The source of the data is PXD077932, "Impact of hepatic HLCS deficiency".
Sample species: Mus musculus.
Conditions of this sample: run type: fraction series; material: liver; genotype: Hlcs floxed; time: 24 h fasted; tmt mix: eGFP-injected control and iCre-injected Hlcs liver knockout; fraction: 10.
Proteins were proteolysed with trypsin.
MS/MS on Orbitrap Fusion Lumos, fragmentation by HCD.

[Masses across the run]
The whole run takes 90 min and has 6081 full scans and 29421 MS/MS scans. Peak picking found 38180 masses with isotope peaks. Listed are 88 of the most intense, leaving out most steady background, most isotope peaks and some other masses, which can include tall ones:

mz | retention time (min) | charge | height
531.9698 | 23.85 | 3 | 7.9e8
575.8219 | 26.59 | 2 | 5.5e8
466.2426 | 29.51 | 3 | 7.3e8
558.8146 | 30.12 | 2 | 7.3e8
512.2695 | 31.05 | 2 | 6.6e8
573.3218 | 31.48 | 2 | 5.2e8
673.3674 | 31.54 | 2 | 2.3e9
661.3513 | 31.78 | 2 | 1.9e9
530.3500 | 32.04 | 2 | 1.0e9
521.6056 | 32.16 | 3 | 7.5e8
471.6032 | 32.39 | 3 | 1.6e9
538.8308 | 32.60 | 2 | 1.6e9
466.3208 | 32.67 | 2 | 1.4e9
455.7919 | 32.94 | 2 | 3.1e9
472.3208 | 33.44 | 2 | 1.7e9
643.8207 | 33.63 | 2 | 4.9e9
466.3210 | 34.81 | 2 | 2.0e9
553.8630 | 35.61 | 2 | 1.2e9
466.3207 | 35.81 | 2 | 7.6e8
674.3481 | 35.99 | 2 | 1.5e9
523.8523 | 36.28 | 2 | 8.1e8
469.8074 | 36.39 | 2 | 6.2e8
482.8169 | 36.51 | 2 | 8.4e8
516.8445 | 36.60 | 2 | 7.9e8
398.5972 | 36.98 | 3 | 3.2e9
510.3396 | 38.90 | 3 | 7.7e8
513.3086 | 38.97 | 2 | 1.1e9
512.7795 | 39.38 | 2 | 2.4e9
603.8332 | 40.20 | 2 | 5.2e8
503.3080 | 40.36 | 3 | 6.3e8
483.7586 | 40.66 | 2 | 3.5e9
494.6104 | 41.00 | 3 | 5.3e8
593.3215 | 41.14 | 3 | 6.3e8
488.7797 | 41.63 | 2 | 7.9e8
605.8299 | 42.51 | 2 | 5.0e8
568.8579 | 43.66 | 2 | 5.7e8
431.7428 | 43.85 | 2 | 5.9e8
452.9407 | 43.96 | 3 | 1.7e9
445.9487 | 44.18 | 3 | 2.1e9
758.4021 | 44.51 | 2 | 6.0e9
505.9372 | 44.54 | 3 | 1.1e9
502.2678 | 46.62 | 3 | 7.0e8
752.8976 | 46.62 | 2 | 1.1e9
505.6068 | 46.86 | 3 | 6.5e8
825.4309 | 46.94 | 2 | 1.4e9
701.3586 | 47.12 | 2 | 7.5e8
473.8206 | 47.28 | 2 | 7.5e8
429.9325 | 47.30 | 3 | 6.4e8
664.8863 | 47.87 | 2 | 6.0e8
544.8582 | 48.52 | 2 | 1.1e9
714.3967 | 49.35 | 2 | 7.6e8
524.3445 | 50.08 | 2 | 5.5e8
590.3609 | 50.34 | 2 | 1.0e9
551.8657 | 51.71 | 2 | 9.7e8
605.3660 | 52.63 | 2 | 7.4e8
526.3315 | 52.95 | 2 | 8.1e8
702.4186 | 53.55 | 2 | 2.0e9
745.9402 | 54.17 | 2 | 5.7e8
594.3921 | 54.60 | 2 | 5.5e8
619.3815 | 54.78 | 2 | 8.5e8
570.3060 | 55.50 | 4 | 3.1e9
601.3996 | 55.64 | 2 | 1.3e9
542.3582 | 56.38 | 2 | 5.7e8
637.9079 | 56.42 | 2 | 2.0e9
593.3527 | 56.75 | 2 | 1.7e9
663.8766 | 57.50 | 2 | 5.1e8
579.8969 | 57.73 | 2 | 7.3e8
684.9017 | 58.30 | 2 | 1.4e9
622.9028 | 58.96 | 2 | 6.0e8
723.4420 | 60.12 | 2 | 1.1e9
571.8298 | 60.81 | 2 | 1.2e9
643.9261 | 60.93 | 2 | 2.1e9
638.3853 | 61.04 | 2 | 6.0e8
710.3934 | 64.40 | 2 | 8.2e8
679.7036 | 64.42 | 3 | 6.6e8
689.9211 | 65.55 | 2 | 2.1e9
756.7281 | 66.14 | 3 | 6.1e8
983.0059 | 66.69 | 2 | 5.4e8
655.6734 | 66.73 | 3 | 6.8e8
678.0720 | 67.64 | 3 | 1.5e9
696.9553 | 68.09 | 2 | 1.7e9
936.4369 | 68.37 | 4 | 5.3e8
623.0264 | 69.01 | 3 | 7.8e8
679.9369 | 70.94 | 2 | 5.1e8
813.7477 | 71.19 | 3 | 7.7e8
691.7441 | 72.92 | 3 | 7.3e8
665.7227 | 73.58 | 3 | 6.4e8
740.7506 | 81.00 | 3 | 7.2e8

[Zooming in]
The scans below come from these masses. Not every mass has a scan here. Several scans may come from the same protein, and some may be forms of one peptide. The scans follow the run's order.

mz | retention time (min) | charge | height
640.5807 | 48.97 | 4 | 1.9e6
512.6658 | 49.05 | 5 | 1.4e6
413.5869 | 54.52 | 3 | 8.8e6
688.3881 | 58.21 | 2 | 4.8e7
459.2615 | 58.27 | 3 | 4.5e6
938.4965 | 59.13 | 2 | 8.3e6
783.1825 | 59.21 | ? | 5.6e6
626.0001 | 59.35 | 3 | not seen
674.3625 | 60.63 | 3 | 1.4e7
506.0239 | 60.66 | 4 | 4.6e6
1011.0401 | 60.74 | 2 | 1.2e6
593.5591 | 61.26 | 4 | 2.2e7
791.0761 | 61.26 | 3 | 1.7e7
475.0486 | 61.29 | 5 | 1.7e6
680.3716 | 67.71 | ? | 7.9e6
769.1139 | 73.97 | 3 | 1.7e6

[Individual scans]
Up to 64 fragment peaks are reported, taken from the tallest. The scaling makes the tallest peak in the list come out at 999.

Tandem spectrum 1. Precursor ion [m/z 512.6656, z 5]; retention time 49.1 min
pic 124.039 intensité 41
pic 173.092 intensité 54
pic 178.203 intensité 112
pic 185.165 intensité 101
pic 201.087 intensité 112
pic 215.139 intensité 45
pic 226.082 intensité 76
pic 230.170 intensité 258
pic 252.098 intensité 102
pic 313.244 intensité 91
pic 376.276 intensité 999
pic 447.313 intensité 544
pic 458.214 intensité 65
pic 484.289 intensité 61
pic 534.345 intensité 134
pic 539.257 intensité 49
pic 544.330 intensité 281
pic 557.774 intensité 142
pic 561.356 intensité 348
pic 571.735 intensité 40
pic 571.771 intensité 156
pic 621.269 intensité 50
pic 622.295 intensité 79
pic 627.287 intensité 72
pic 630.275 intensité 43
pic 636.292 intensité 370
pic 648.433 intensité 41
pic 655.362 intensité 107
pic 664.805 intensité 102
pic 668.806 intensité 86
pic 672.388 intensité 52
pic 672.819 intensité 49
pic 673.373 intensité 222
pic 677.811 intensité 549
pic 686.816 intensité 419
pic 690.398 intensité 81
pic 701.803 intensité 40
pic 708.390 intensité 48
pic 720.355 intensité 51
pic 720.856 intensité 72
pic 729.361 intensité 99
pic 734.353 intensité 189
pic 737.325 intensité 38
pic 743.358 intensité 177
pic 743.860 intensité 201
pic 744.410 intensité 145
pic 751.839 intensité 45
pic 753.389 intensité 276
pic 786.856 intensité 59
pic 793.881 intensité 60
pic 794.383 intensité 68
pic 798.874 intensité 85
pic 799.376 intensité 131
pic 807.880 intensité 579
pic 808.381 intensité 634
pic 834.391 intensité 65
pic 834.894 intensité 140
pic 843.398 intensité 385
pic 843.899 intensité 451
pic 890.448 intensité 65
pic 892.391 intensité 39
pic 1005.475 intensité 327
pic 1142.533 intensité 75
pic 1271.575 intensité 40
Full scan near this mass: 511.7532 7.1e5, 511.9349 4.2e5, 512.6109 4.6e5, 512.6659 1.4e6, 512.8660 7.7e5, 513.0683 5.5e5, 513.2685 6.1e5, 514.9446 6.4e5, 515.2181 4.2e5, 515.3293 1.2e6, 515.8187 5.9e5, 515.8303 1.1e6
Top candidate: IVDRPGDHDHETLEAIAENAK[TMT6plex] (confidence 99%)
Protein: CCA tRNA nucleotidyltransferase 1, mitochondrial (Trnt1, Q8K1J6)
Identified fragments:
pic 124.039 intensité 41 "n/a"
pic 173.092 intensité 54 "internal EA-CO"
pic 178.203 intensité 112 "n/a"
pic 185.165 intensité 101 "a2"
pic 201.087 intensité 112 "internal EA"
pic 215.139 intensité 45 "internal TL"
pic 226.082 intensité 76 "n/a"
pic 230.170 intensité 258 "cleaved tag"
pic 252.098 intensité 102 "n/a"
pic 313.244 intensité 91 "n/a"
pic 376.276 intensité 999 "y1"
pic 447.313 intensité 544 "y2"
pic 458.214 intensité 65 "b12^3"
pic 484.289 intensité 61 "b4"
pic 534.345 intensité 134 "n/a"
pic 539.257 intensité 49 "n/a"
pic 544.330 intensité 281 "y3-NH3"
pic 557.774 intensité 142 "n/a"
pic 561.356 intensité 348 "y3"
pic 571.735 intensité 40 "n/a"
pic 571.771 intensité 156 "b10^2"
pic 621.269 intensité 50 "n/a"
pic 622.295 intensité 79 "n/a"
pic 627.287 intensité 72 "b11-H2O^2"
pic 630.275 intensité 43 "n/a"
pic 636.292 intensité 370 "b11^2"
pic 648.433 intensité 41 "n/a"
pic 655.362 intensité 107 "n/a"
pic 664.805 intensité 102 "n/a"
pic 668.806 intensité 86 "n/a"
pic 672.388 intensité 52 "y4-H2O"
pic 672.819 intensité 49 "n/a"
pic 673.373 intensité 222 "y4-NH3"
pic 677.811 intensité 549 "b12-H2O^2"
pic 686.816 intensité 419 "b12^2"
pic 690.398 intensité 81 "y4"
pic 701.803 intensité 40 "n/a"
pic 708.390 intensité 48 "n/a"
pic 720.355 intensité 51 "n/a"
pic 720.856 intensité 72 "n/a"
pic 729.361 intensité 99 "n/a"
pic 734.353 intensité 189 "b13-H2O^2"
pic 737.325 intensité 38 "n/a"
pic 743.358 intensité 177 "b13^2"
pic 743.860 intensité 201 "b13^2 isotope"
pic 744.410 intensité 145 "y5-NH3"
pic 751.839 intensité 45 "n/a"
pic 753.389 intensité 276 "b7"
pic 786.856 intensité 59 "n/a"
pic 793.881 intensité 60 "n/a"
pic 794.383 intensité 68 "n/a"
pic 798.874 intensité 85 "b14-H2O^2"
pic 799.376 intensité 131 "b14-H2O^2 isotope"
pic 807.880 intensité 579 "b14^2"
pic 808.381 intensité 634 "b14^2 isotope"
pic 834.391 intensité 65 "b15-H2O^2"
pic 834.894 intensité 140 "n/a"
pic 843.398 intensité 385 "b15^2"
pic 843.899 intensité 451 "b15^2 isotope"
pic 890.448 intensité 65 "b8"
pic 892.391 intensité 39 "n/a"
pic 1005.475 intensité 327 "b9"
pic 1142.533 intensité 75 "b10"
pic 1271.575 intensité 40 "b11"

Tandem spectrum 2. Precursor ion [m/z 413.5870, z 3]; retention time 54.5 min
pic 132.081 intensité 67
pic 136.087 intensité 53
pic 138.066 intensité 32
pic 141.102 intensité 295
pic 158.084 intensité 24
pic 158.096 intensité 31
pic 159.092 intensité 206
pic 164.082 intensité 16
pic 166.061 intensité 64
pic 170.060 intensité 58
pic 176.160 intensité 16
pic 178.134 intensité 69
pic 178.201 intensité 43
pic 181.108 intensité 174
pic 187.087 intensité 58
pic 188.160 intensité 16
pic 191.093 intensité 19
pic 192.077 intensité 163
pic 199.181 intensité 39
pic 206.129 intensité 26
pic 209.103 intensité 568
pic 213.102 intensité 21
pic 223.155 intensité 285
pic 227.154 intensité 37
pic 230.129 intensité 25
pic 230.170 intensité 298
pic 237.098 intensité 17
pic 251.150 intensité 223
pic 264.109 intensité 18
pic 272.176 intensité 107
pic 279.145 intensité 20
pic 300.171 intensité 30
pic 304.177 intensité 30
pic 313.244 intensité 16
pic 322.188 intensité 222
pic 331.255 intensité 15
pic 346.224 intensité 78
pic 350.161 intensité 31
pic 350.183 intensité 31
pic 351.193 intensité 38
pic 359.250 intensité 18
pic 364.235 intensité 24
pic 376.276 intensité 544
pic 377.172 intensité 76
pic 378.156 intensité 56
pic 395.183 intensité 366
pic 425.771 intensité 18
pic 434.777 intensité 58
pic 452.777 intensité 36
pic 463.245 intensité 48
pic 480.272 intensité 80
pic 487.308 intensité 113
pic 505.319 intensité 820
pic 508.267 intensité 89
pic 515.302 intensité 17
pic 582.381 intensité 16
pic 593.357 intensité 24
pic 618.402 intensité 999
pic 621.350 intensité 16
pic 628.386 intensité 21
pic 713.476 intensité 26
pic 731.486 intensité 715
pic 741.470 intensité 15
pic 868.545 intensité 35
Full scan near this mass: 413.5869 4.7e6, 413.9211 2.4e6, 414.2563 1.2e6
Top candidate: LWAHLIEK[TMT6plex] (confidence 99%)
Protein: Methylmalonyl-CoA mutase, mitochondrial (Mmut, P16332)
Identified fragments:
pic 132.081 intensité 67 "n/a"
pic 136.087 intensité 53 "n/a"
pic 138.066 intensité 32 "n/a"
pic 141.102 intensité 295 "n/a"
pic 158.084 intensité 24 "n/a"
pic 158.096 intensité 31 "n/a"
pic 159.092 intensité 206 "W immonium"
pic 164.082 intensité 16 "n/a"
pic 166.061 intensité 64 "n/a"
pic 170.060 intensité 58 "n/a"
pic 176.160 intensité 16 "n/a"
pic 178.134 intensité 69 "n/a"
pic 178.201 intensité 43 "n/a"
pic 181.108 intensité 174 "internal AH-CO"
pic 187.087 intensité 58 "n/a"
pic 188.160 intensité 16 "n/a"
pic 191.093 intensité 19 "n/a"
pic 192.077 intensité 163 "n/a"
pic 199.181 intensité 39 "n/a"
pic 206.129 intensité 26 "n/a"
pic 209.103 intensité 568 "internal AH"
pic 213.102 intensité 21 "n/a"
pic 223.155 intensité 285 "internal HL-CO"
pic 227.154 intensité 37 "n/a"
pic 230.129 intensité 25 "n/a"
pic 230.170 intensité 298 "cleaved tag"
pic 237.098 intensité 17 "n/a"
pic 251.150 intensité 223 "internal HL"
pic 264.109 intensité 18 "n/a"
pic 272.176 intensité 107 "a2"
pic 279.145 intensité 20 "n/a"
pic 300.171 intensité 30 "b2"
pic 304.177 intensité 30 "n/a"
pic 313.244 intensité 16 "n/a"
pic 322.188 intensité 222 "internal AHL"
pic 331.255 intensité 15 "n/a"
pic 346.224 intensité 78 "n/a"
pic 350.161 intensité 31 "n/a"
pic 350.183 intensité 31 "n/a"
pic 351.193 intensité 38 "n/a"
pic 359.250 intensité 18 "y1-NH3"
pic 364.235 intensité 24 "internal HLI"
pic 376.276 intensité 544 "y1"
pic 377.172 intensité 76 "n/a"
pic 378.156 intensité 56 "n/a"
pic 395.183 intensité 366 "internal WAH"
pic 425.771 intensité 18 "y5-H2O^2"
pic 434.777 intensité 58 "y5^2"
pic 452.777 intensité 36 "n/a"
pic 463.245 intensité 48 "n/a"
pic 480.272 intensité 80 "a4"
pic 487.308 intensité 113 "y2-H2O"
pic 505.319 intensité 820 "y2"
pic 508.267 intensité 89 "b4"
pic 515.302 intensité 17 "n/a"
pic 582.381 intensité 16 "n/a"
pic 593.357 intensité 24 "a5"
pic 618.402 intensité 999 "y3"
pic 621.350 intensité 16 "b5"
pic 628.386 intensité 21 "n/a"
pic 713.476 intensité 26 "y4-H2O"
pic 731.486 intensité 715 "y4"
pic 741.470 intensité 15 "n/a"
pic 868.545 intensité 35 "y5"

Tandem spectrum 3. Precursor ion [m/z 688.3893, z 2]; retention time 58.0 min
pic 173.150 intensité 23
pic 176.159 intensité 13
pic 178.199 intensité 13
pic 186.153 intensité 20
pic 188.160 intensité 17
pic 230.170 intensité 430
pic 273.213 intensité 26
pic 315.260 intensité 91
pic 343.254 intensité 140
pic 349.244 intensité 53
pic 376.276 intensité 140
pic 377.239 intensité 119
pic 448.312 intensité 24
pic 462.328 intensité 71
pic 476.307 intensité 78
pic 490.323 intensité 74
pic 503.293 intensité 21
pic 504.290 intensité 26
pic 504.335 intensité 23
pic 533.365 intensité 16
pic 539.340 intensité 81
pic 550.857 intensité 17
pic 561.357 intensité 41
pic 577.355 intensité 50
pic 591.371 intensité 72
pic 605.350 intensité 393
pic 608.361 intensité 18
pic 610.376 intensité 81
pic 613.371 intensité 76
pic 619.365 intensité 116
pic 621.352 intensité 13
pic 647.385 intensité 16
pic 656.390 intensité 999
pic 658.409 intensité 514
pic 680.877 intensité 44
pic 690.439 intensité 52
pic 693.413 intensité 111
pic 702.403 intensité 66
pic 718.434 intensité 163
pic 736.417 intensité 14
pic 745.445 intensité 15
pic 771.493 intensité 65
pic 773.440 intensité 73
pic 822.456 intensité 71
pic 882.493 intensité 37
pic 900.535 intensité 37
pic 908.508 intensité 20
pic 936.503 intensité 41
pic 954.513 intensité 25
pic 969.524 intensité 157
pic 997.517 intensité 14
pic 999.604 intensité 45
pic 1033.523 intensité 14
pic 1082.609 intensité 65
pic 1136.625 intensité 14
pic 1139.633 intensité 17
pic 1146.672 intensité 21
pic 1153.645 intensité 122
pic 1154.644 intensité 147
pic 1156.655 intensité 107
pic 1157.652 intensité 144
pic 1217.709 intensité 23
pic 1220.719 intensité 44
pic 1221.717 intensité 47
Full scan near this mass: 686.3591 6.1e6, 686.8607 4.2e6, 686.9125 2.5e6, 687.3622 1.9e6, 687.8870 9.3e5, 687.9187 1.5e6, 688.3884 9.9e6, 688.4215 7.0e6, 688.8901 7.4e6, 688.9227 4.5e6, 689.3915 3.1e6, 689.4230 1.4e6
Top candidate: [TMT6plex]-LFEM[Oxidation]AYK[TMT6plex] (confidence 99%)
Protein: Stress-70 protein, mitochondrial (Hspa9, P38647)
Identified fragments:
pic 173.150 intensité 23 "n/a"
pic 176.159 intensité 13 "n/a"
pic 178.199 intensité 13 "n/a"
pic 186.153 intensité 20 "n/a"
pic 188.160 intensité 17 "n/a"
pic 230.170 intensité 430 "cleaved tag"
pic 273.213 intensité 26 "n/a"
pic 315.260 intensité 91 "a1"
pic 343.254 intensité 140 "b1"
pic 349.244 intensité 53 "n/a"
pic 376.276 intensité 140 "y1"
pic 377.239 intensité 119 "n/a"
pic 448.312 intensité 24 "n/a"
pic 462.328 intensité 71 "a2"
pic 476.307 intensité 78 "n/a"
pic 490.323 intensité 74 "b2"
pic 503.293 intensité 21 "n/a"
pic 504.290 intensité 26 "n/a"
pic 504.335 intensité 23 "n/a"
pic 533.365 intensité 16 "n/a"
pic 539.340 intensité 81 "y2"
pic 550.857 intensité 17 "n/a"
pic 561.357 intensité 41 "n/a"
pic 577.355 intensité 50 "n/a"
pic 591.371 intensité 72 "a3"
pic 605.350 intensité 393 "n/a"
pic 608.361 intensité 18 "n/a"
pic 610.376 intensité 81 "y3"
pic 613.371 intensité 76 "n/a"
pic 619.365 intensité 116 "b3"
pic 621.352 intensité 13 "n/a"
pic 647.385 intensité 16 "n/a"
pic 656.390 intensité 999 "prec-CH4SO^2"
pic 658.409 intensité 514 "n/a"
pic 680.877 intensité 44 "n/a"
pic 690.439 intensité 52 "n/a"
pic 693.413 intensité 111 "y4-CH4SO"
pic 702.403 intensité 66 "b4-CH4SO"
pic 718.434 intensité 163 "n/a"
pic 736.417 intensité 14 "n/a"
pic 745.445 intensité 15 "n/a"
pic 771.493 intensité 65 "n/a"
pic 773.440 intensité 73 "b5-CH4SO"
pic 822.456 intensité 71 "y5-CH4SO"
pic 882.493 intensité 37 "n/a"
pic 900.535 intensité 37 "n/a"
pic 908.508 intensité 20 "n/a"
pic 936.503 intensité 41 "b6-CH4SO"
pic 954.513 intensité 25 "n/a"
pic 969.524 intensité 157 "y6-CH4SO"
pic 997.517 intensité 14 "n/a"
pic 999.604 intensité 45 "n/a"
pic 1033.523 intensité 14 "y6"
pic 1082.609 intensité 65 "n/a"
pic 1136.625 intensité 14 "n/a"
pic 1139.633 intensité 17 "n/a"
pic 1146.672 intensité 21 "n/a"
pic 1153.645 intensité 122 "n/a"
pic 1154.644 intensité 147 "n/a"
pic 1156.655 intensité 107 "n/a"
pic 1157.652 intensité 144 "n/a"
pic 1217.709 intensité 23 "n/a"
pic 1220.719 intensité 44 "n/a"
pic 1221.717 intensité 47 "n/a"

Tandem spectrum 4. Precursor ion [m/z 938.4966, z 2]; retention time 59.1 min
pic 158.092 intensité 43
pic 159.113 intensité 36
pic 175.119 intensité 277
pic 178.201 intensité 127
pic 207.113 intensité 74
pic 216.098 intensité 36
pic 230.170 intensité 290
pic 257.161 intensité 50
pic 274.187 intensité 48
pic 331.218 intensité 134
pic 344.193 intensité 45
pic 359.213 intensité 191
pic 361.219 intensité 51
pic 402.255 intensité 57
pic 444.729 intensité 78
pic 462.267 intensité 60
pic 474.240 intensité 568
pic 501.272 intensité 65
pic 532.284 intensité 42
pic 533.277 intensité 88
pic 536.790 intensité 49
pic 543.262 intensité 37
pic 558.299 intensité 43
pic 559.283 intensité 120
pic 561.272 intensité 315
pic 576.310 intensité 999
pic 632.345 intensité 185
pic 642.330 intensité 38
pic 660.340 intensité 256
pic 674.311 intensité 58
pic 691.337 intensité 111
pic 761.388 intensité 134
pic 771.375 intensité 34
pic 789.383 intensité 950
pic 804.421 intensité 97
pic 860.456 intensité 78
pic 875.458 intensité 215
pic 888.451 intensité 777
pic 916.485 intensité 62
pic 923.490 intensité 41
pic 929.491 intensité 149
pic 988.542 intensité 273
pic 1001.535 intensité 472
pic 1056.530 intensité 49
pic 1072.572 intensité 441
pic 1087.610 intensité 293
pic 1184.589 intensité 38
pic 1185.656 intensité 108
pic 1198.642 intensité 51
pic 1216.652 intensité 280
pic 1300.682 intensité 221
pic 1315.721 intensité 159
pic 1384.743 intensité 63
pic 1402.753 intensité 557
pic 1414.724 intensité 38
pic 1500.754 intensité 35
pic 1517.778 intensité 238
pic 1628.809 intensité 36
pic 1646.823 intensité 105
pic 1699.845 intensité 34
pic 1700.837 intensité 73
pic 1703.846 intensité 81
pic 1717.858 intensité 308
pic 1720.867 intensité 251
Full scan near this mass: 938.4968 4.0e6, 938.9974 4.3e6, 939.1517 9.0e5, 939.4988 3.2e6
Top candidate: [TMT6plex]-EDSVEVLAIDNTSVR (confidence 99%)
Protein: Methylmalonyl-CoA mutase, mitochondrial (Mmut, P16332)
Identified fragments:
pic 158.092 intensité 43 "y1-NH3"
pic 159.113 intensité 36 "n/a"
pic 175.119 intensité 277 "y1"
pic 178.201 intensité 127 "n/a"
pic 207.113 intensité 74 "n/a"
pic 216.098 intensité 36 "internal NT"
pic 230.170 intensité 290 "cleaved tag"
pic 257.161 intensité 50 "y2-NH3"
pic 274.187 intensité 48 "y2"
pic 331.218 intensité 134 "a1"
pic 344.193 intensité 45 "y3-NH3"
pic 359.213 intensité 191 "b1"
pic 361.219 intensité 51 "y3"
pic 402.255 intensité 57 "n/a"
pic 444.729 intensité 78 "n/a"
pic 462.267 intensité 60 "y4"
pic 474.240 intensité 568 "b2"
pic 501.272 intensité 65 "n/a"
pic 532.284 intensité 42 "n/a"
pic 533.277 intensité 88 "a3"
pic 536.790 intensité 49 "n/a"
pic 543.262 intensité 37 "b3-H2O"
pic 558.299 intensité 43 "y5-H2O"
pic 559.283 intensité 120 "y5-NH3"
pic 561.272 intensité 315 "b3"
pic 576.310 intensité 999 "y5"
pic 632.345 intensité 185 "a4"
pic 642.330 intensité 38 "b4-H2O"
pic 660.340 intensité 256 "b4"
pic 674.311 intensité 58 "y6-NH3"
pic 691.337 intensité 111 "y6"
pic 761.388 intensité 134 "a5"
pic 771.375 intensité 34 "b5-H2O"
pic 789.383 intensité 950 "b5"
pic 804.421 intensité 97 "y7"
pic 860.456 intensité 78 "a6"
pic 875.458 intensité 215 "y8"
pic 888.451 intensité 777 "b6"
pic 916.485 intensité 62 "n/a"
pic 923.490 intensité 41 "n/a"
pic 929.491 intensité 149 "prec-H2O^2"
pic 988.542 intensité 273 "y9"
pic 1001.535 intensité 472 "b7"
pic 1056.530 intensité 49 "n/a"
pic 1072.572 intensité 441 "b8"
pic 1087.610 intensité 293 "y10"
pic 1184.589 intensité 38 "n/a"
pic 1185.656 intensité 108 "b9"
pic 1198.642 intensité 51 "y11-H2O"
pic 1216.652 intensité 280 "y11"
pic 1300.682 intensité 221 "b10"
pic 1315.721 intensité 159 "y12"
pic 1384.743 intensité 63 "y13-H2O"
pic 1402.753 intensité 557 "y13"
pic 1414.724 intensité 38 "b11"
pic 1500.754 intensité 35 "y14-NH3"
pic 1517.778 intensité 238 "y14"
pic 1628.809 intensité 36 "n/a"
pic 1646.823 intensité 105 "n/a"
pic 1699.845 intensité 34 "n/a"
pic 1700.837 intensité 73 "n/a"
pic 1703.846 intensité 81 "n/a"
pic 1717.858 intensité 308 "n/a"
pic 1720.867 intensité 251 "n/a"

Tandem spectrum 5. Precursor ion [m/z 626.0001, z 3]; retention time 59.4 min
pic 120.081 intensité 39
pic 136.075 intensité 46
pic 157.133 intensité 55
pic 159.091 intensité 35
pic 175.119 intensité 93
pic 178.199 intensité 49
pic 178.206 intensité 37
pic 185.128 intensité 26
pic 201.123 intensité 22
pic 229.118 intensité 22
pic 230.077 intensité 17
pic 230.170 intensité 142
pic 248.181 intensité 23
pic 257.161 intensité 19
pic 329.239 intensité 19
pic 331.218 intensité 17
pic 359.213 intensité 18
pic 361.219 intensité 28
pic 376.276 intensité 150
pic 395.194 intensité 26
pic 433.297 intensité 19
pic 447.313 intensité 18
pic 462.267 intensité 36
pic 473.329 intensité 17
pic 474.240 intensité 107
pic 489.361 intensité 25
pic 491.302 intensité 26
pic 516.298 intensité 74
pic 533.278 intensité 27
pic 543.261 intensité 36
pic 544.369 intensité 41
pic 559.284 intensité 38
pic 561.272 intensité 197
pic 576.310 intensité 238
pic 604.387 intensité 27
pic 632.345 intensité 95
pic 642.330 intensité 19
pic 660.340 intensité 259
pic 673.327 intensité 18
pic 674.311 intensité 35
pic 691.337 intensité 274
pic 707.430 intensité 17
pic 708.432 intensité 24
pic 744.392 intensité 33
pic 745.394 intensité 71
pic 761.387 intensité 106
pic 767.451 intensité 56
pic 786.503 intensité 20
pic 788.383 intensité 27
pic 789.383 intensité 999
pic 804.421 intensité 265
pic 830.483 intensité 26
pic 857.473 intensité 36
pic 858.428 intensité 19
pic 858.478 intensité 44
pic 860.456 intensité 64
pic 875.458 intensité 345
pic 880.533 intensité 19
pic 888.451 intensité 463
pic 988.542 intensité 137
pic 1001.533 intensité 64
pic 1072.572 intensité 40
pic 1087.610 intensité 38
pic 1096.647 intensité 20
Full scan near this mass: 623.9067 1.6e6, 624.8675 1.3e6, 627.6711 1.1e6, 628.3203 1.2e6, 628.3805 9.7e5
The same neutral mass as scan 4, in a different charge state and at about the same time. Shared peaks include that scan's y3, y4, y5, y6, y7, y8, y9 and y10.
Top candidate: [TMT6plex]-EDSVEVLAIDNTSVR (confidence 99%)
Protein: Methylmalonyl-CoA mutase, mitochondrial (Mmut, P16332)
Identified fragments:
pic 120.081 intensité 39 "n/a"
pic 136.075 intensité 46 "n/a"
pic 157.133 intensité 55 "internal LA-CO"
pic 159.091 intensité 35 "n/a"
pic 175.119 intensité 93 "y1"
pic 178.199 intensité 49 "n/a"
pic 178.206 intensité 37 "n/a"
pic 185.128 intensité 26 "internal LA"
pic 201.123 intensité 22 "internal VE-CO"
pic 229.118 intensité 22 "internal VE"
pic 230.077 intensité 17 "internal DN"
pic 230.170 intensité 142 "cleaved tag"
pic 248.181 intensité 23 "n/a"
pic 257.161 intensité 19 "y2-NH3"
pic 329.239 intensité 19 "n/a"
pic 331.218 intensité 17 "a1"
pic 359.213 intensité 18 "b1"
pic 361.219 intensité 28 "y3"
pic 376.276 intensité 150 "n/a"
pic 395.194 intensité 26 "n/a"
pic 433.297 intensité 19 "n/a"
pic 447.313 intensité 18 "n/a"
pic 462.267 intensité 36 "y4"
pic 473.329 intensité 17 "n/a"
pic 474.240 intensité 107 "b2"
pic 489.361 intensité 25 "n/a"
pic 491.302 intensité 26 "n/a"
pic 516.298 intensité 74 "n/a"
pic 533.278 intensité 27 "a3"
pic 543.261 intensité 36 "b3-H2O"
pic 544.369 intensité 41 "n/a"
pic 559.284 intensité 38 "y5-NH3"
pic 561.272 intensité 197 "b3"
pic 576.310 intensité 238 "y5"
pic 604.387 intensité 27 "n/a"
pic 632.345 intensité 95 "a4"
pic 642.330 intensité 19 "b4-H2O"
pic 660.340 intensité 259 "b4"
pic 673.327 intensité 18 "y6-H2O"
pic 674.311 intensité 35 "y6-NH3"
pic 691.337 intensité 274 "y6"
pic 707.430 intensité 17 "n/a"
pic 708.432 intensité 24 "n/a"
pic 744.392 intensité 33 "n/a"
pic 745.394 intensité 71 "n/a"
pic 761.387 intensité 106 "a5"
pic 767.451 intensité 56 "n/a"
pic 786.503 intensité 20 "n/a"
pic 788.383 intensité 27 "n/a"
pic 789.383 intensité 999 "b5"
pic 804.421 intensité 265 "y7"
pic 830.483 intensité 26 "n/a"
pic 857.473 intensité 36 "n/a"
pic 858.428 intensité 19 "y8-NH3"
pic 858.478 intensité 44 "n/a"
pic 860.456 intensité 64 "a6"
pic 875.458 intensité 345 "y8"
pic 880.533 intensité 19 "n/a"
pic 888.451 intensité 463 "b6"
pic 988.542 intensité 137 "y9"
pic 1001.533 intensité 64 "b7"
pic 1072.572 intensité 40 "b8"
pic 1087.610 intensité 38 "y10"
pic 1096.647 intensité 20 "n/a"

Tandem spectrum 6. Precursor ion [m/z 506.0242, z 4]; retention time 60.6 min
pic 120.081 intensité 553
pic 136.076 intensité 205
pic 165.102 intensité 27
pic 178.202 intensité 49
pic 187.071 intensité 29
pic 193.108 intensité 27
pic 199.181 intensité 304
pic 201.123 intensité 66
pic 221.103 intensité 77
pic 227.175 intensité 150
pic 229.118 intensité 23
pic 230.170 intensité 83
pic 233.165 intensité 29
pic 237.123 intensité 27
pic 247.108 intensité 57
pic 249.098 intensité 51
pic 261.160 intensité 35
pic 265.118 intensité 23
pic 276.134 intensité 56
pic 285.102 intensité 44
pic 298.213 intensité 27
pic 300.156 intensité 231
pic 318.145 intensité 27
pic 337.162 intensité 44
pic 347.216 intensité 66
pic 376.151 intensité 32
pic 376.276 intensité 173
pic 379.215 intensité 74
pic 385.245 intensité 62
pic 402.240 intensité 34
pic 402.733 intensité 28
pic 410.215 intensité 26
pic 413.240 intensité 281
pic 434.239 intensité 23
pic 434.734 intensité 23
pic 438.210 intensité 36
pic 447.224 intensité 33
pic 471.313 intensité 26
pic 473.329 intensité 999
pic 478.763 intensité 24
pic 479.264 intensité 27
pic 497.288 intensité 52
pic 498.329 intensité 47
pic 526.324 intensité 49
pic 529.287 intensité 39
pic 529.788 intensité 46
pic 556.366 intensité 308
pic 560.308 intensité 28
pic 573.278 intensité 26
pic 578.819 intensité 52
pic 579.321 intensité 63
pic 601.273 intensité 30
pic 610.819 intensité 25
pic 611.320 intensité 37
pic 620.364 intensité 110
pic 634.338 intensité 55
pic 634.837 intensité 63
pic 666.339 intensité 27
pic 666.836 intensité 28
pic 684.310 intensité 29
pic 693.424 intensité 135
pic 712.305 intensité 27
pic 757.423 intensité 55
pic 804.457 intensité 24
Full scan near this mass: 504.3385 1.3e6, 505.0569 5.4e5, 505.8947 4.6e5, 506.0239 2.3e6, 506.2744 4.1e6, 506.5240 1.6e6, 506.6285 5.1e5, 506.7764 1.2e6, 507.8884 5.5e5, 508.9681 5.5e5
Top candidate: IIADIFQYTAQHM[Oxidation]PK[TMT6plex] (confidence 99%)
Protein: Methylmalonyl-CoA mutase, mitochondrial (Mmut, P16332)
Identified fragments:
pic 120.081 intensité 553 "F immonium"
pic 136.076 intensité 205 "Y immonium"
pic 165.102 intensité 27 "n/a"
pic 178.202 intensité 49 "n/a"
pic 187.071 intensité 29 "internal AD"
pic 193.108 intensité 27 "n/a"
pic 199.181 intensité 304 "a2"
pic 201.123 intensité 66 "internal DI-CO"
pic 221.103 intensité 77 "n/a"
pic 227.175 intensité 150 "b2"
pic 229.118 intensité 23 "internal DI"
pic 230.170 intensité 83 "cleaved tag"
pic 233.165 intensité 29 "internal IF-CO"
pic 237.123 intensité 27 "internal YT-CO"
pic 247.108 intensité 57 "internal YT-H2O"
pic 249.098 intensité 51 "n/a"
pic 261.160 intensité 35 "internal IF"
pic 265.118 intensité 23 "internal YT"
pic 276.134 intensité 56 "internal FQ"
pic 285.102 intensité 44 "internal HM[Oxidation]"
pic 298.213 intensité 27 "b3"
pic 300.156 intensité 231 "internal IAD"
pic 318.145 intensité 27 "n/a"
pic 337.162 intensité 44 "internal AQH"
pic 347.216 intensité 66 "y4-CH4SO^2"
pic 376.151 intensité 32 "n/a"
pic 376.276 intensité 173 "y1"
pic 379.215 intensité 74 "y4^2"
pic 385.245 intensité 62 "a4"
pic 402.240 intensité 34 "n/a"
pic 402.733 intensité 28 "n/a"
pic 410.215 intensité 26 "n/a"
pic 413.240 intensité 281 "b4"
pic 434.239 intensité 23 "n/a"
pic 434.734 intensité 23 "y5-NH3^2"
pic 438.210 intensité 36 "internal TAQH"
pic 447.224 intensité 33 "internal ADIF"
pic 471.313 intensité 26 "n/a"
pic 473.329 intensité 999 "y2"
pic 478.763 intensité 24 "y6^2"
pic 479.264 intensité 27 "y6^2 isotope"
pic 497.288 intensité 52 "y7-CH4SO^2"
pic 498.329 intensité 47 "a5"
pic 526.324 intensité 49 "b5"
pic 529.287 intensité 39 "y7^2"
pic 529.788 intensité 46 "y7^2 isotope"
pic 556.366 intensité 308 "y3-CH4SO"
pic 560.308 intensité 28 "n/a"
pic 573.278 intensité 26 "n/a"
pic 578.819 intensité 52 "y8-CH4SO^2"
pic 579.321 intensité 63 "y8-CH4SO^2 isotope"
pic 601.273 intensité 30 "n/a"
pic 610.819 intensité 25 "y8^2"
pic 611.320 intensité 37 "y8^2 isotope"
pic 620.364 intensité 110 "y3"
pic 634.338 intensité 55 "n/a"
pic 634.837 intensité 63 "n/a"
pic 666.339 intensité 27 "y9-NH3^2"
pic 666.836 intensité 28 "y9-NH3^2 isotope"
pic 684.310 intensité 29 "n/a"
pic 693.424 intensité 135 "y4-CH4SO"
pic 712.305 intensité 27 "n/a"
pic 757.423 intensité 55 "y4"
pic 804.457 intensité 24 "n/a"

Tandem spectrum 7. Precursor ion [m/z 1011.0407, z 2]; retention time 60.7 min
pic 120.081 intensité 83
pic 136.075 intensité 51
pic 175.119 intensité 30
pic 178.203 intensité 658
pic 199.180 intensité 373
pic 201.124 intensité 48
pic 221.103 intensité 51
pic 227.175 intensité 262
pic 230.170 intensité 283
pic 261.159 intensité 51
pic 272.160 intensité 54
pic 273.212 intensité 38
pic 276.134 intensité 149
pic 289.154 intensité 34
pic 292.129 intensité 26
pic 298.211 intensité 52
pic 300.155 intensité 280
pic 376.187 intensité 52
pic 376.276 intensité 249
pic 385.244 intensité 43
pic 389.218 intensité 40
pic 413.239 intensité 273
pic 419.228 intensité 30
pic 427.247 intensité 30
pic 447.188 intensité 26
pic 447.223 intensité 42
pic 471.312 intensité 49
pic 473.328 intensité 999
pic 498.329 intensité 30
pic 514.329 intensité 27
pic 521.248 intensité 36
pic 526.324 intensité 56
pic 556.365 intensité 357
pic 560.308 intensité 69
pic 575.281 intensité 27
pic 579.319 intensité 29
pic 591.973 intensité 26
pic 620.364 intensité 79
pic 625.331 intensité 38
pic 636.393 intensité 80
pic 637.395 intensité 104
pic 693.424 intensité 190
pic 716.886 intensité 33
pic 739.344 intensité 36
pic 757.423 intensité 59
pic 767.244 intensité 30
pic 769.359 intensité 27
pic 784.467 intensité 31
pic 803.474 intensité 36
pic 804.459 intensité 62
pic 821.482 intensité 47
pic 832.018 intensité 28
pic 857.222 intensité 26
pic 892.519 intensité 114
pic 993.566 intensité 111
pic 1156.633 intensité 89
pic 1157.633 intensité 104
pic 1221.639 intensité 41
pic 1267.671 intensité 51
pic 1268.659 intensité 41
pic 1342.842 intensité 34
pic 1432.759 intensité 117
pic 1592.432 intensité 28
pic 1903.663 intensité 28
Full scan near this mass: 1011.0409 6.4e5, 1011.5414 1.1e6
The same neutral mass as scan 6, at another charge and at about the same time. The peaks in common include that scan's b2, b3, b4, b5, y1, y2, y3 and y4.
Top candidate: IIADIFQYTAQHM[Oxidation]PK[TMT6plex] (confidence 99%)
Protein: Methylmalonyl-CoA mutase, mitochondrial (Mmut, P16332)
Identified fragments:
pic 120.081 intensité 83 "F immonium"
pic 136.075 intensité 51 "Y immonium"
pic 175.119 intensité 30 "n/a"
pic 178.203 intensité 658 "n/a"
pic 199.180 intensité 373 "a2"
pic 201.124 intensité 48 "n/a"
pic 221.103 intensité 51 "n/a"
pic 227.175 intensité 262 "b2"
pic 230.170 intensité 283 "cleaved tag"
pic 261.159 intensité 51 "n/a"
pic 272.160 intensité 54 "n/a"
pic 273.212 intensité 38 "n/a"
pic 276.134 intensité 149 "n/a"
pic 289.154 intensité 34 "n/a"
pic 292.129 intensité 26 "n/a"
pic 298.211 intensité 52 "b3"
pic 300.155 intensité 280 "internal IAD"
pic 376.187 intensité 52 "internal DIF"
pic 376.276 intensité 249 "y1"
pic 385.244 intensité 43 "a4"
pic 389.218 intensité 40 "internal IFQ"
pic 413.239 intensité 273 "b4"
pic 419.228 intensité 30 "n/a"
pic 427.247 intensité 30 "n/a"
pic 447.188 intensité 26 "n/a"
pic 447.223 intensité 42 "internal ADIF"
pic 471.312 intensité 49 "n/a"
pic 473.328 intensité 999 "y2"
pic 498.329 intensité 30 "a5"
pic 514.329 intensité 27 "n/a"
pic 521.248 intensité 36 "n/a"
pic 526.324 intensité 56 "b5"
pic 556.365 intensité 357 "y3-CH4SO"
pic 560.308 intensité 69 "n/a"
pic 575.281 intensité 27 "n/a"
pic 579.319 intensité 29 "n/a"
pic 591.973 intensité 26 "n/a"
pic 620.364 intensité 79 "y3"
pic 625.331 intensité 38 "n/a"
pic 636.393 intensité 80 "n/a"
pic 637.395 intensité 104 "n/a"
pic 693.424 intensité 190 "y4-CH4SO"
pic 716.886 intensité 33 "n/a"
pic 739.344 intensité 36 "n/a"
pic 757.423 intensité 59 "y4"
pic 767.244 intensité 30 "n/a"
pic 769.359 intensité 27 "n/a"
pic 784.467 intensité 31 "n/a"
pic 803.474 intensité 36 "n/a"
pic 804.459 intensité 62 "n/a"
pic 821.482 intensité 47 "y5-CH4SO"
pic 832.018 intensité 28 "n/a"
pic 857.222 intensité 26 "n/a"
pic 892.519 intensité 114 "y6-CH4SO"
pic 993.566 intensité 111 "y7-CH4SO"
pic 1156.633 intensité 89 "y8-CH4SO"
pic 1157.633 intensité 104 "y8-CH4SO isotope"
pic 1221.639 intensité 41 "n/a"
pic 1267.671 intensité 51 "n/a"
pic 1268.659 intensité 41 "n/a"
pic 1342.842 intensité 34 "n/a"
pic 1432.759 intensité 117 "n/a"
pic 1592.432 intensité 28 "n/a"
pic 1903.663 intensité 28 "n/a"

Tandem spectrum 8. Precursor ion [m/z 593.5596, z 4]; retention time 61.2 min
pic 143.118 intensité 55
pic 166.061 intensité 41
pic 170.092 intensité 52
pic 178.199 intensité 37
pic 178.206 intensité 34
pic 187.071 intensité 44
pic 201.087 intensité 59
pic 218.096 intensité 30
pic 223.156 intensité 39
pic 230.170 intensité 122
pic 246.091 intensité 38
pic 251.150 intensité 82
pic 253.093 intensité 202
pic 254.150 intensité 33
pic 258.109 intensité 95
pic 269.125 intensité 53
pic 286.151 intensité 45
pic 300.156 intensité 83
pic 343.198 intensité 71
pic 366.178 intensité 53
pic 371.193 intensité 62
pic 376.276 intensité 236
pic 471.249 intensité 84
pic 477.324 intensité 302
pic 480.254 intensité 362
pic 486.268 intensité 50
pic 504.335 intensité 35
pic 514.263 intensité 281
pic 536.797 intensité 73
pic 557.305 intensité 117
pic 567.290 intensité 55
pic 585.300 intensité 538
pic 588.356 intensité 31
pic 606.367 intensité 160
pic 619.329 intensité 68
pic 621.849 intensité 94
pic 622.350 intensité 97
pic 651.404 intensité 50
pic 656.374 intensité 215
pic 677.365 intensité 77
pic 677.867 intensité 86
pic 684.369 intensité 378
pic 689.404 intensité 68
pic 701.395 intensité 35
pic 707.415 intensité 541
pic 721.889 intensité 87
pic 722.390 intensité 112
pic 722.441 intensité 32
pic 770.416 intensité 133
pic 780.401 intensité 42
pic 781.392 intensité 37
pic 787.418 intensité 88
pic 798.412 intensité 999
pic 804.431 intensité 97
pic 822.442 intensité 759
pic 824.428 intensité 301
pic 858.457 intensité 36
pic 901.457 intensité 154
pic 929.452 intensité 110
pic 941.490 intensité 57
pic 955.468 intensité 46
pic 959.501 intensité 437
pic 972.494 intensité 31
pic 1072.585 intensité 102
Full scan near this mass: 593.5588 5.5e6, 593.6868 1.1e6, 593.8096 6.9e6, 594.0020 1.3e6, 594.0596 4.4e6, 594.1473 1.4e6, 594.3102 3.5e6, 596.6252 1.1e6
Top candidate: ERVEAVNMAEGIIHDTETK[TMT6plex] (confidence 99%)
Protein: Stress-70 protein, mitochondrial (Hspa9, P38647)
Identified fragments:
pic 143.118 intensité 55 "n/a"
pic 166.061 intensité 41 "n/a"
pic 170.092 intensité 52 "n/a"
pic 178.199 intensité 37 "n/a"
pic 178.206 intensité 34 "n/a"
pic 187.071 intensité 44 "internal EG"
pic 201.087 intensité 59 "internal EA"
pic 218.096 intensité 30 "internal NM-CO"
pic 223.156 intensité 39 "internal IH-CO"
pic 230.170 intensité 122 "cleaved tag"
pic 246.091 intensité 38 "internal NM"
pic 251.150 intensité 82 "internal IH"
pic 253.093 intensité 202 "internal HD"
pic 254.150 intensité 33 "n/a"
pic 258.109 intensité 95 "internal AEG"
pic 269.125 intensité 53 "b2-NH3"
pic 286.151 intensité 45 "b2"
pic 300.156 intensité 83 "internal VEA"
pic 343.198 intensité 71 "n/a"
pic 366.178 intensité 53 "internal IHD"
pic 371.193 intensité 62 "internal AEGI"
pic 376.276 intensité 236 "y1"
pic 471.249 intensité 84 "y6-H2O^2"
pic 477.324 intensité 302 "y2"
pic 480.254 intensité 362 "y6^2"
pic 486.268 intensité 50 "a4"
pic 504.335 intensité 35 "n/a"
pic 514.263 intensité 281 "b4"
pic 536.797 intensité 73 "y7^2"
pic 557.305 intensité 117 "a5"
pic 567.290 intensité 55 "b5-H2O"
pic 585.300 intensité 538 "b5"
pic 588.356 intensité 31 "y3-H2O"
pic 606.367 intensité 160 "y3"
pic 619.329 intensité 68 "n/a"
pic 621.849 intensité 94 "y9^2"
pic 622.350 intensité 97 "y9^2 isotope"
pic 651.404 intensité 50 "n/a"
pic 656.374 intensité 215 "a6"
pic 677.365 intensité 77 "y10-H2O^2"
pic 677.867 intensité 86 "y10-H2O^2 isotope"
pic 684.369 intensité 378 "b6"
pic 689.404 intensité 68 "y4-H2O"
pic 701.395 intensité 35 "n/a"
pic 707.415 intensité 541 "y4"
pic 721.889 intensité 87 "y11^2"
pic 722.390 intensité 112 "y11^2 isotope"
pic 722.441 intensité 32 "n/a"
pic 770.416 intensité 133 "a7"
pic 780.401 intensité 42 "b7-H2O"
pic 781.392 intensité 37 "b7-NH3"
pic 787.418 intensité 88 "n/a"
pic 798.412 intensité 999 "b7"
pic 804.431 intensité 97 "y5-H2O"
pic 822.442 intensité 759 "y5"
pic 824.428 intensité 301 "n/a"
pic 858.457 intensité 36 "n/a"
pic 901.457 intensité 154 "a8"
pic 929.452 intensité 110 "b8"
pic 941.490 intensité 57 "y6-H2O"
pic 955.468 intensité 46 "n/a"
pic 959.501 intensité 437 "y6"
pic 972.494 intensité 31 "n/a"
pic 1072.585 intensité 102 "y7"

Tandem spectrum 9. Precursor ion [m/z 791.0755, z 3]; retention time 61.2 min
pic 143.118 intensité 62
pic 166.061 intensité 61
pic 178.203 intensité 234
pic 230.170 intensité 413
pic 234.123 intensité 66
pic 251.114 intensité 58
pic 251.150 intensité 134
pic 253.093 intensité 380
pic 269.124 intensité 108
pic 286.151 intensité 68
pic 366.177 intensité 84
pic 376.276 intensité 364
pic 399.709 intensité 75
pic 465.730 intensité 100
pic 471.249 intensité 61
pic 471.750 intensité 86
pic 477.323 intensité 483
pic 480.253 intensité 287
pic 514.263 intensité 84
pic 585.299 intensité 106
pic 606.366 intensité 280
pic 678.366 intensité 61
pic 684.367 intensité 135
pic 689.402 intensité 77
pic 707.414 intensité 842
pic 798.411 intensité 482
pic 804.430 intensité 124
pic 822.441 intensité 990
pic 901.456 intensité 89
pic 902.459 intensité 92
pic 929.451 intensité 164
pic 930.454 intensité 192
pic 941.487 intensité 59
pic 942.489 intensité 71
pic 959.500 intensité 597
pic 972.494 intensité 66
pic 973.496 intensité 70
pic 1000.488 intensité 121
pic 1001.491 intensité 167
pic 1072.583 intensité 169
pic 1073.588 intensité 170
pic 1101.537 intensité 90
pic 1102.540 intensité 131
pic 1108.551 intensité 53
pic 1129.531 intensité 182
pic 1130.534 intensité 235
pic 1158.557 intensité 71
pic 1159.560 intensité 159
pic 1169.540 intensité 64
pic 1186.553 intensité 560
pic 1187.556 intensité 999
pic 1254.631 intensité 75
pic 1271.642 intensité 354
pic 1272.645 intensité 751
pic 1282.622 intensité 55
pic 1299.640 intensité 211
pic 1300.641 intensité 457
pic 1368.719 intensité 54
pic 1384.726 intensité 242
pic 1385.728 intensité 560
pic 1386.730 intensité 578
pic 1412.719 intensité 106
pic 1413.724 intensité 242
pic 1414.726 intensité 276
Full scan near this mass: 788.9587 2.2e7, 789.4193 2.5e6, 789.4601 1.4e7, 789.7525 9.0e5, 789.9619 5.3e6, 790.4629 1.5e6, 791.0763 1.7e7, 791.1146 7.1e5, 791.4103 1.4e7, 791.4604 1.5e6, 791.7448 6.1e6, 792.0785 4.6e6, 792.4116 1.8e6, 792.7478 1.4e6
Same neutral mass as scan 8, in a different charge state and at about the same time. Recurring here: that scan's y1, y2, y3, y4, y5, y6, y6^2 and y7.
Top candidate: ERVEAVNMAEGIIHDTETK[TMT6plex] (confidence 99%)
Protein: Stress-70 protein, mitochondrial (Hspa9, P38647)
Identified fragments:
pic 143.118 intensité 62 "n/a"
pic 166.061 intensité 61 "n/a"
pic 178.203 intensité 234 "n/a"
pic 230.170 intensité 413 "cleaved tag"
pic 234.123 intensité 66 "n/a"
pic 251.114 intensité 58 "n/a"
pic 251.150 intensité 134 "internal IH"
pic 253.093 intensité 380 "internal HD"
pic 269.124 intensité 108 "b2-NH3"
pic 286.151 intensité 68 "b2"
pic 366.177 intensité 84 "internal IHD"
pic 376.276 intensité 364 "y1"
pic 399.709 intensité 75 "b7^2"
pic 465.730 intensité 100 "n/a"
pic 471.249 intensité 61 "y6-H2O^2"
pic 471.750 intensité 86 "n/a"
pic 477.323 intensité 483 "y2"
pic 480.253 intensité 287 "y6^2"
pic 514.263 intensité 84 "b4"
pic 585.299 intensité 106 "b5"
pic 606.366 intensité 280 "y3"
pic 678.366 intensité 61 "n/a"
pic 684.367 intensité 135 "b6"
pic 689.402 intensité 77 "y4-H2O"
pic 707.414 intensité 842 "y4"
pic 798.411 intensité 482 "b7"
pic 804.430 intensité 124 "y5-H2O"
pic 822.441 intensité 990 "y5"
pic 901.456 intensité 89 "a8"
pic 902.459 intensité 92 "a8 isotope"
pic 929.451 intensité 164 "b8"
pic 930.454 intensité 192 "b8 isotope"
pic 941.487 intensité 59 "y6-H2O"
pic 942.489 intensité 71 "n/a"
pic 959.500 intensité 597 "y6"
pic 972.494 intensité 66 "a9"
pic 973.496 intensité 70 "a9 isotope"
pic 1000.488 intensité 121 "b9"
pic 1001.491 intensité 167 "n/a"
pic 1072.583 intensité 169 "y7"
pic 1073.588 intensité 170 "y7 isotope"
pic 1101.537 intensité 90 "a10"
pic 1102.540 intensité 131 "n/a"
pic 1108.551 intensité 53 "n/a"
pic 1129.531 intensité 182 "b10"
pic 1130.534 intensité 235 "b10 isotope"
pic 1158.557 intensité 71 "a11"
pic 1159.560 intensité 159 "n/a"
pic 1169.540 intensité 64 "n/a"
pic 1186.553 intensité 560 "b11"
pic 1187.556 intensité 999 "n/a"
pic 1254.631 intensité 75 "n/a"
pic 1271.642 intensité 354 "a12"
pic 1272.645 intensité 751 "n/a"
pic 1282.622 intensité 55 "b12-NH3"
pic 1299.640 intensité 211 "b12"
pic 1300.641 intensité 457 "n/a"
pic 1368.719 intensité 54 "n/a"
pic 1384.726 intensité 242 "a13"
pic 1385.728 intensité 560 "n/a"
pic 1386.730 intensité 578 "n/a"
pic 1412.719 intensité 106 "b13"
pic 1413.724 intensité 242 "n/a"
pic 1414.726 intensité 276 "n/a"

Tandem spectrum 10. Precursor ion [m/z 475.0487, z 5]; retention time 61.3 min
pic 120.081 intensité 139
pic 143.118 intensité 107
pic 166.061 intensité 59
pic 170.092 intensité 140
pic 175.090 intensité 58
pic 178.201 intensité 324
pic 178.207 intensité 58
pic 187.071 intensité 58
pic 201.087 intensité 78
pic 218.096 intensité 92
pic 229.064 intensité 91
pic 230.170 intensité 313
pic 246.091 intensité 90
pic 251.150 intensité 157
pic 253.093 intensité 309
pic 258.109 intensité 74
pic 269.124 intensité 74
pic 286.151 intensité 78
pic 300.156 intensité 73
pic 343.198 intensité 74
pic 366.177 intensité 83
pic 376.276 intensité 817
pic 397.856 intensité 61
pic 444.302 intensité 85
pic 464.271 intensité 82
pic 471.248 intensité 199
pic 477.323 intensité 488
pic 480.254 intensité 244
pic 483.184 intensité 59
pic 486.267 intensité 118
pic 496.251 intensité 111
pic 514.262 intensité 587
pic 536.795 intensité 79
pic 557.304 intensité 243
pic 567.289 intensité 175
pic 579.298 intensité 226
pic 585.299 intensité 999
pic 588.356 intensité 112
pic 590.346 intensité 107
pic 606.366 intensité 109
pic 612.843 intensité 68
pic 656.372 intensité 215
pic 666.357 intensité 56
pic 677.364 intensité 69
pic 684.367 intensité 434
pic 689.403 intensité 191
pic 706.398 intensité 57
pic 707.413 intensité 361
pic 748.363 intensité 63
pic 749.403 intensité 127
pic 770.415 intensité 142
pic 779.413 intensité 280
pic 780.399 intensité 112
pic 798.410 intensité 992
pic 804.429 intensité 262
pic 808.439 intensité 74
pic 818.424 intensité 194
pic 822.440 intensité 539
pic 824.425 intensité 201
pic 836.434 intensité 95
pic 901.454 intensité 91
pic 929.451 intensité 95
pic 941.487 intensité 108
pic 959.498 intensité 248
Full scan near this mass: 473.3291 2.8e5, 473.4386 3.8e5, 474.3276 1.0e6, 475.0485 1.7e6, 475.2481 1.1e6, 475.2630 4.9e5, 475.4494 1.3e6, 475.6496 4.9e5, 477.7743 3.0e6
Same neutral mass as scan 8, in a different charge state and at about the same time. Recurring here: scan 8's y1, y2, y3, y4, y5, y6, y6^2 and y7^2.
Top candidate: ERVEAVNMAEGIIHDTETK[TMT6plex] (confidence 99%)
Protein: Stress-70 protein, mitochondrial (Hspa9, P38647)
Identified fragments:
pic 120.081 intensité 139 "n/a"
pic 143.118 intensité 107 "n/a"
pic 166.061 intensité 59 "n/a"
pic 170.092 intensité 140 "n/a"
pic 175.090 intensité 58 "n/a"
pic 178.201 intensité 324 "n/a"
pic 178.207 intensité 58 "n/a"
pic 187.071 intensité 58 "internal EG"
pic 201.087 intensité 78 "internal EA"
pic 218.096 intensité 92 "internal NM-CO"
pic 229.064 intensité 91 "n/a"
pic 230.170 intensité 313 "cleaved tag"
pic 246.091 intensité 90 "internal NM"
pic 251.150 intensité 157 "internal IH"
pic 253.093 intensité 309 "internal HD"
pic 258.109 intensité 74 "internal AEG"
pic 269.124 intensité 74 "b2-NH3"
pic 286.151 intensité 78 "b2"
pic 300.156 intensité 73 "internal VEA"
pic 343.198 intensité 74 "n/a"
pic 366.177 intensité 83 "internal IHD"
pic 376.276 intensité 817 "y1"
pic 397.856 intensité 61 "n/a"
pic 444.302 intensité 85 "n/a"
pic 464.271 intensité 82 "n/a"
pic 471.248 intensité 199 "y6-H2O^2"
pic 477.323 intensité 488 "y2"
pic 480.254 intensité 244 "y6^2"
pic 483.184 intensité 59 "internal HDTE"
pic 486.267 intensité 118 "a4"
pic 496.251 intensité 111 "b4-H2O"
pic 514.262 intensité 587 "b4"
pic 536.795 intensité 79 "y7^2"
pic 557.304 intensité 243 "a5"
pic 567.289 intensité 175 "b5-H2O"
pic 579.298 intensité 226 "n/a"
pic 585.299 intensité 999 "b5"
pic 588.356 intensité 112 "y3-H2O"
pic 590.346 intensité 107 "n/a"
pic 606.366 intensité 109 "y3"
pic 612.843 intensité 68 "y9-H2O^2"
pic 656.372 intensité 215 "a6"
pic 666.357 intensité 56 "b6-H2O"
pic 677.364 intensité 69 "y10-H2O^2"
pic 684.367 intensité 434 "b6"
pic 689.403 intensité 191 "y4-H2O"
pic 706.398 intensité 57 "n/a"
pic 707.413 intensité 361 "y4"
pic 748.363 intensité 63 "n/a"
pic 749.403 intensité 127 "n/a"
pic 770.415 intensité 142 "a7"
pic 779.413 intensité 280 "n/a"
pic 780.399 intensité 112 "b7-H2O"
pic 798.410 intensité 992 "b7"
pic 804.429 intensité 262 "y5-H2O"
pic 808.439 intensité 74 "n/a"
pic 818.424 intensité 194 "n/a"
pic 822.440 intensité 539 "y5"
pic 824.425 intensité 201 "n/a"
pic 836.434 intensité 95 "n/a"
pic 901.454 intensité 91 "a8"
pic 929.451 intensité 95 "b8"
pic 941.487 intensité 108 "y6-H2O"
pic 959.498 intensité 248 "y6"

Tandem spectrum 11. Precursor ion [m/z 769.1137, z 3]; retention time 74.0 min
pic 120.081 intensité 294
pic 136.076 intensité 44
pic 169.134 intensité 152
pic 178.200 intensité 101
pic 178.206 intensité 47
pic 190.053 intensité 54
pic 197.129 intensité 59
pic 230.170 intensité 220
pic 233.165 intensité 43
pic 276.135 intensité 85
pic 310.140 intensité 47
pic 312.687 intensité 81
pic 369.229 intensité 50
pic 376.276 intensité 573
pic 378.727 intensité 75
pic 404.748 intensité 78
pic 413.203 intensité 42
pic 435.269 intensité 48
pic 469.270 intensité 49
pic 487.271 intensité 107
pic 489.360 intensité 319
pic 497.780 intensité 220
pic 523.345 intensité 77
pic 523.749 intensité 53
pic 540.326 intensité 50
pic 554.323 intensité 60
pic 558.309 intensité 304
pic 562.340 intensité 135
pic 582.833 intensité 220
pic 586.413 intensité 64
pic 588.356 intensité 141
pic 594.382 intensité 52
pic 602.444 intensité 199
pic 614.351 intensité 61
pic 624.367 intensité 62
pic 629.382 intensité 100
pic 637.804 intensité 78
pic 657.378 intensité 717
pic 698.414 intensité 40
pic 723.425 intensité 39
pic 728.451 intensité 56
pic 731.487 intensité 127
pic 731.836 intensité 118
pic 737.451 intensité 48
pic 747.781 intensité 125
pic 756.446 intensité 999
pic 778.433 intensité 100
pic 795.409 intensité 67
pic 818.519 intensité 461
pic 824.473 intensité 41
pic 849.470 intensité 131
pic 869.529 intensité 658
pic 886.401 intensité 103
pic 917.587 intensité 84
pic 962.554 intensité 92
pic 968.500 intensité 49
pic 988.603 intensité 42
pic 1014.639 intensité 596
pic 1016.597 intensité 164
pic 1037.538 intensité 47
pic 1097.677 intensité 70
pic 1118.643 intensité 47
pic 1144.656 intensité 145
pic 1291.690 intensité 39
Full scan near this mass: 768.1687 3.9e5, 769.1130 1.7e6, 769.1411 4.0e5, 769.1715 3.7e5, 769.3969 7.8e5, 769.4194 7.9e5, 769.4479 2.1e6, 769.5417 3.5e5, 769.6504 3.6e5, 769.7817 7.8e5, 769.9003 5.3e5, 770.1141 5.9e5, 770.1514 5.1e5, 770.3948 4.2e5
Top candidate: [TMT6plex]-AGEAVVLFQM[Oxidation]PVSELLK[TMT6plex] (confidence 99%)
Protein: Beta-mannosidase (Manba, Q8K2I4)
Identified fragments:
pic 120.081 intensité 294 "F immonium"
pic 136.076 intensité 44 "n/a"
pic 169.134 intensité 152 "internal PV-CO"
pic 178.200 intensité 101 "n/a"
pic 178.206 intensité 47 "n/a"
pic 190.053 intensité 54 "n/a"
pic 197.129 intensité 59 "internal PV"
pic 230.170 intensité 220 "cleaved tag"
pic 233.165 intensité 43 "n/a"
pic 276.135 intensité 85 "internal FQ"
pic 310.140 intensité 47 "n/a"
pic 312.687 intensité 81 "n/a"
pic 369.229 intensité 50 "n/a"
pic 376.276 intensité 573 "y1"
pic 378.727 intensité 75 "n/a"
pic 404.748 intensité 78 "n/a"
pic 413.203 intensité 42 "internal PVSE"
pic 435.269 intensité 48 "n/a"
pic 469.270 intensité 49 "n/a"
pic 487.271 intensité 107 "b3"
pic 489.360 intensité 319 "y2"
pic 497.780 intensité 220 "n/a"
pic 523.345 intensité 77 "n/a"
pic 523.749 intensité 53 "n/a"
pic 540.326 intensité 50 "n/a"
pic 554.323 intensité 60 "n/a"
pic 558.309 intensité 304 "b4"
pic 562.340 intensité 135 "n/a"
pic 582.833 intensité 220 "n/a"
pic 586.413 intensité 64 "n/a"
pic 588.356 intensité 141 "n/a"
pic 594.382 intensité 52 "n/a"
pic 602.444 intensité 199 "y3"
pic 614.351 intensité 61 "n/a"
pic 624.367 intensité 62 "n/a"
pic 629.382 intensité 100 "a5"
pic 637.804 intensité 78 "n/a"
pic 657.378 intensité 717 "b5"
pic 698.414 intensité 40 "n/a"
pic 723.425 intensité 39 "n/a"
pic 728.451 intensité 56 "a6"
pic 731.487 intensité 127 "y4"
pic 731.836 intensité 118 "n/a"
pic 737.451 intensité 48 "n/a"
pic 747.781 intensité 125 "prec-CH4SO^3"
pic 756.446 intensité 999 "b6"
pic 778.433 intensité 100 "n/a"
pic 795.409 intensité 67 "n/a"
pic 818.519 intensité 461 "y5"
pic 824.473 intensité 41 "n/a"
pic 849.470 intensité 131 "n/a"
pic 869.529 intensité 658 "b7"
pic 886.401 intensité 103 "n/a"
pic 917.587 intensité 84 "y6"
pic 962.554 intensité 92 "n/a"
pic 968.500 intensité 49 "n/a"
pic 988.603 intensité 42 "a8"
pic 1014.639 intensité 596 "y7"
pic 1016.597 intensité 164 "b8"
pic 1037.538 intensité 47 "n/a"
pic 1097.677 intensité 70 "y8-CH4SO"
pic 1118.643 intensité 47 "n/a"
pic 1144.656 intensité 145 "b9"
pic 1291.690 intensité 39 "b10"

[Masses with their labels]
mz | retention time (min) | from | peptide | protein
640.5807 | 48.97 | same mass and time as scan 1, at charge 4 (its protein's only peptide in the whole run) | IVDRPGDHDHETLEAIAENAK[TMT6plex] | Trnt1 (rests on one peptide)
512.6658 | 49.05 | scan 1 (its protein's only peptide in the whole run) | IVDRPGDHDHETLEAIAENAK[TMT6plex] | Trnt1 (rests on one peptide)
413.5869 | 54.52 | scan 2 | LWAHLIEK[TMT6plex] | Mmut
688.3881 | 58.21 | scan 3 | [TMT6plex]-LFEM[Oxidation]AYK[TMT6plex] | Hspa9
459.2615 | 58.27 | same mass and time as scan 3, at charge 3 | [TMT6plex]-LFEM[Oxidation]AYK[TMT6plex] | Hspa9
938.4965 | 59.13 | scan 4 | [TMT6plex]-EDSVEVLAIDNTSVR | Mmut
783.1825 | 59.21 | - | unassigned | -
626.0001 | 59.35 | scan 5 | [TMT6plex]-EDSVEVLAIDNTSVR | Mmut
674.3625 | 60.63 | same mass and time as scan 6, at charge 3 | IIADIFQYTAQHM[Oxidation]PK[TMT6plex] | Mmut
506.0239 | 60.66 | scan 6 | IIADIFQYTAQHM[Oxidation]PK[TMT6plex] | Mmut
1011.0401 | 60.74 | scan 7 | IIADIFQYTAQHM[Oxidation]PK[TMT6plex] | Mmut
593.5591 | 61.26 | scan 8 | ERVEAVNMAEGIIHDTETK[TMT6plex] | Hspa9
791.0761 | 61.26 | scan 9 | ERVEAVNMAEGIIHDTETK[TMT6plex] | Hspa9
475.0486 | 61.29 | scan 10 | ERVEAVNMAEGIIHDTETK[TMT6plex] | Hspa9
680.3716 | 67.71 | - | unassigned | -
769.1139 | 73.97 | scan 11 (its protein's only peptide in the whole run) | [TMT6plex]-AGEAVVLFQM[Oxidation]PVSELLK[TMT6plex] | Manba (rests on one peptide)

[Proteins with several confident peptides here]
- Scans 2, 4, 5, 6 and 7: 3 peptides of Methylmalonyl-CoA mutase, mitochondrial (Mmut, P16332). These scans cover residues 239-253, 326-333 and 495-509 of its 748 residues.
- Scans 3, 8, 9 and 10: 2 peptides of Stress-70 protein, mitochondrial (Hspa9, P38647). These scans cover residues 577-595 and 647-653 of its 679 residues.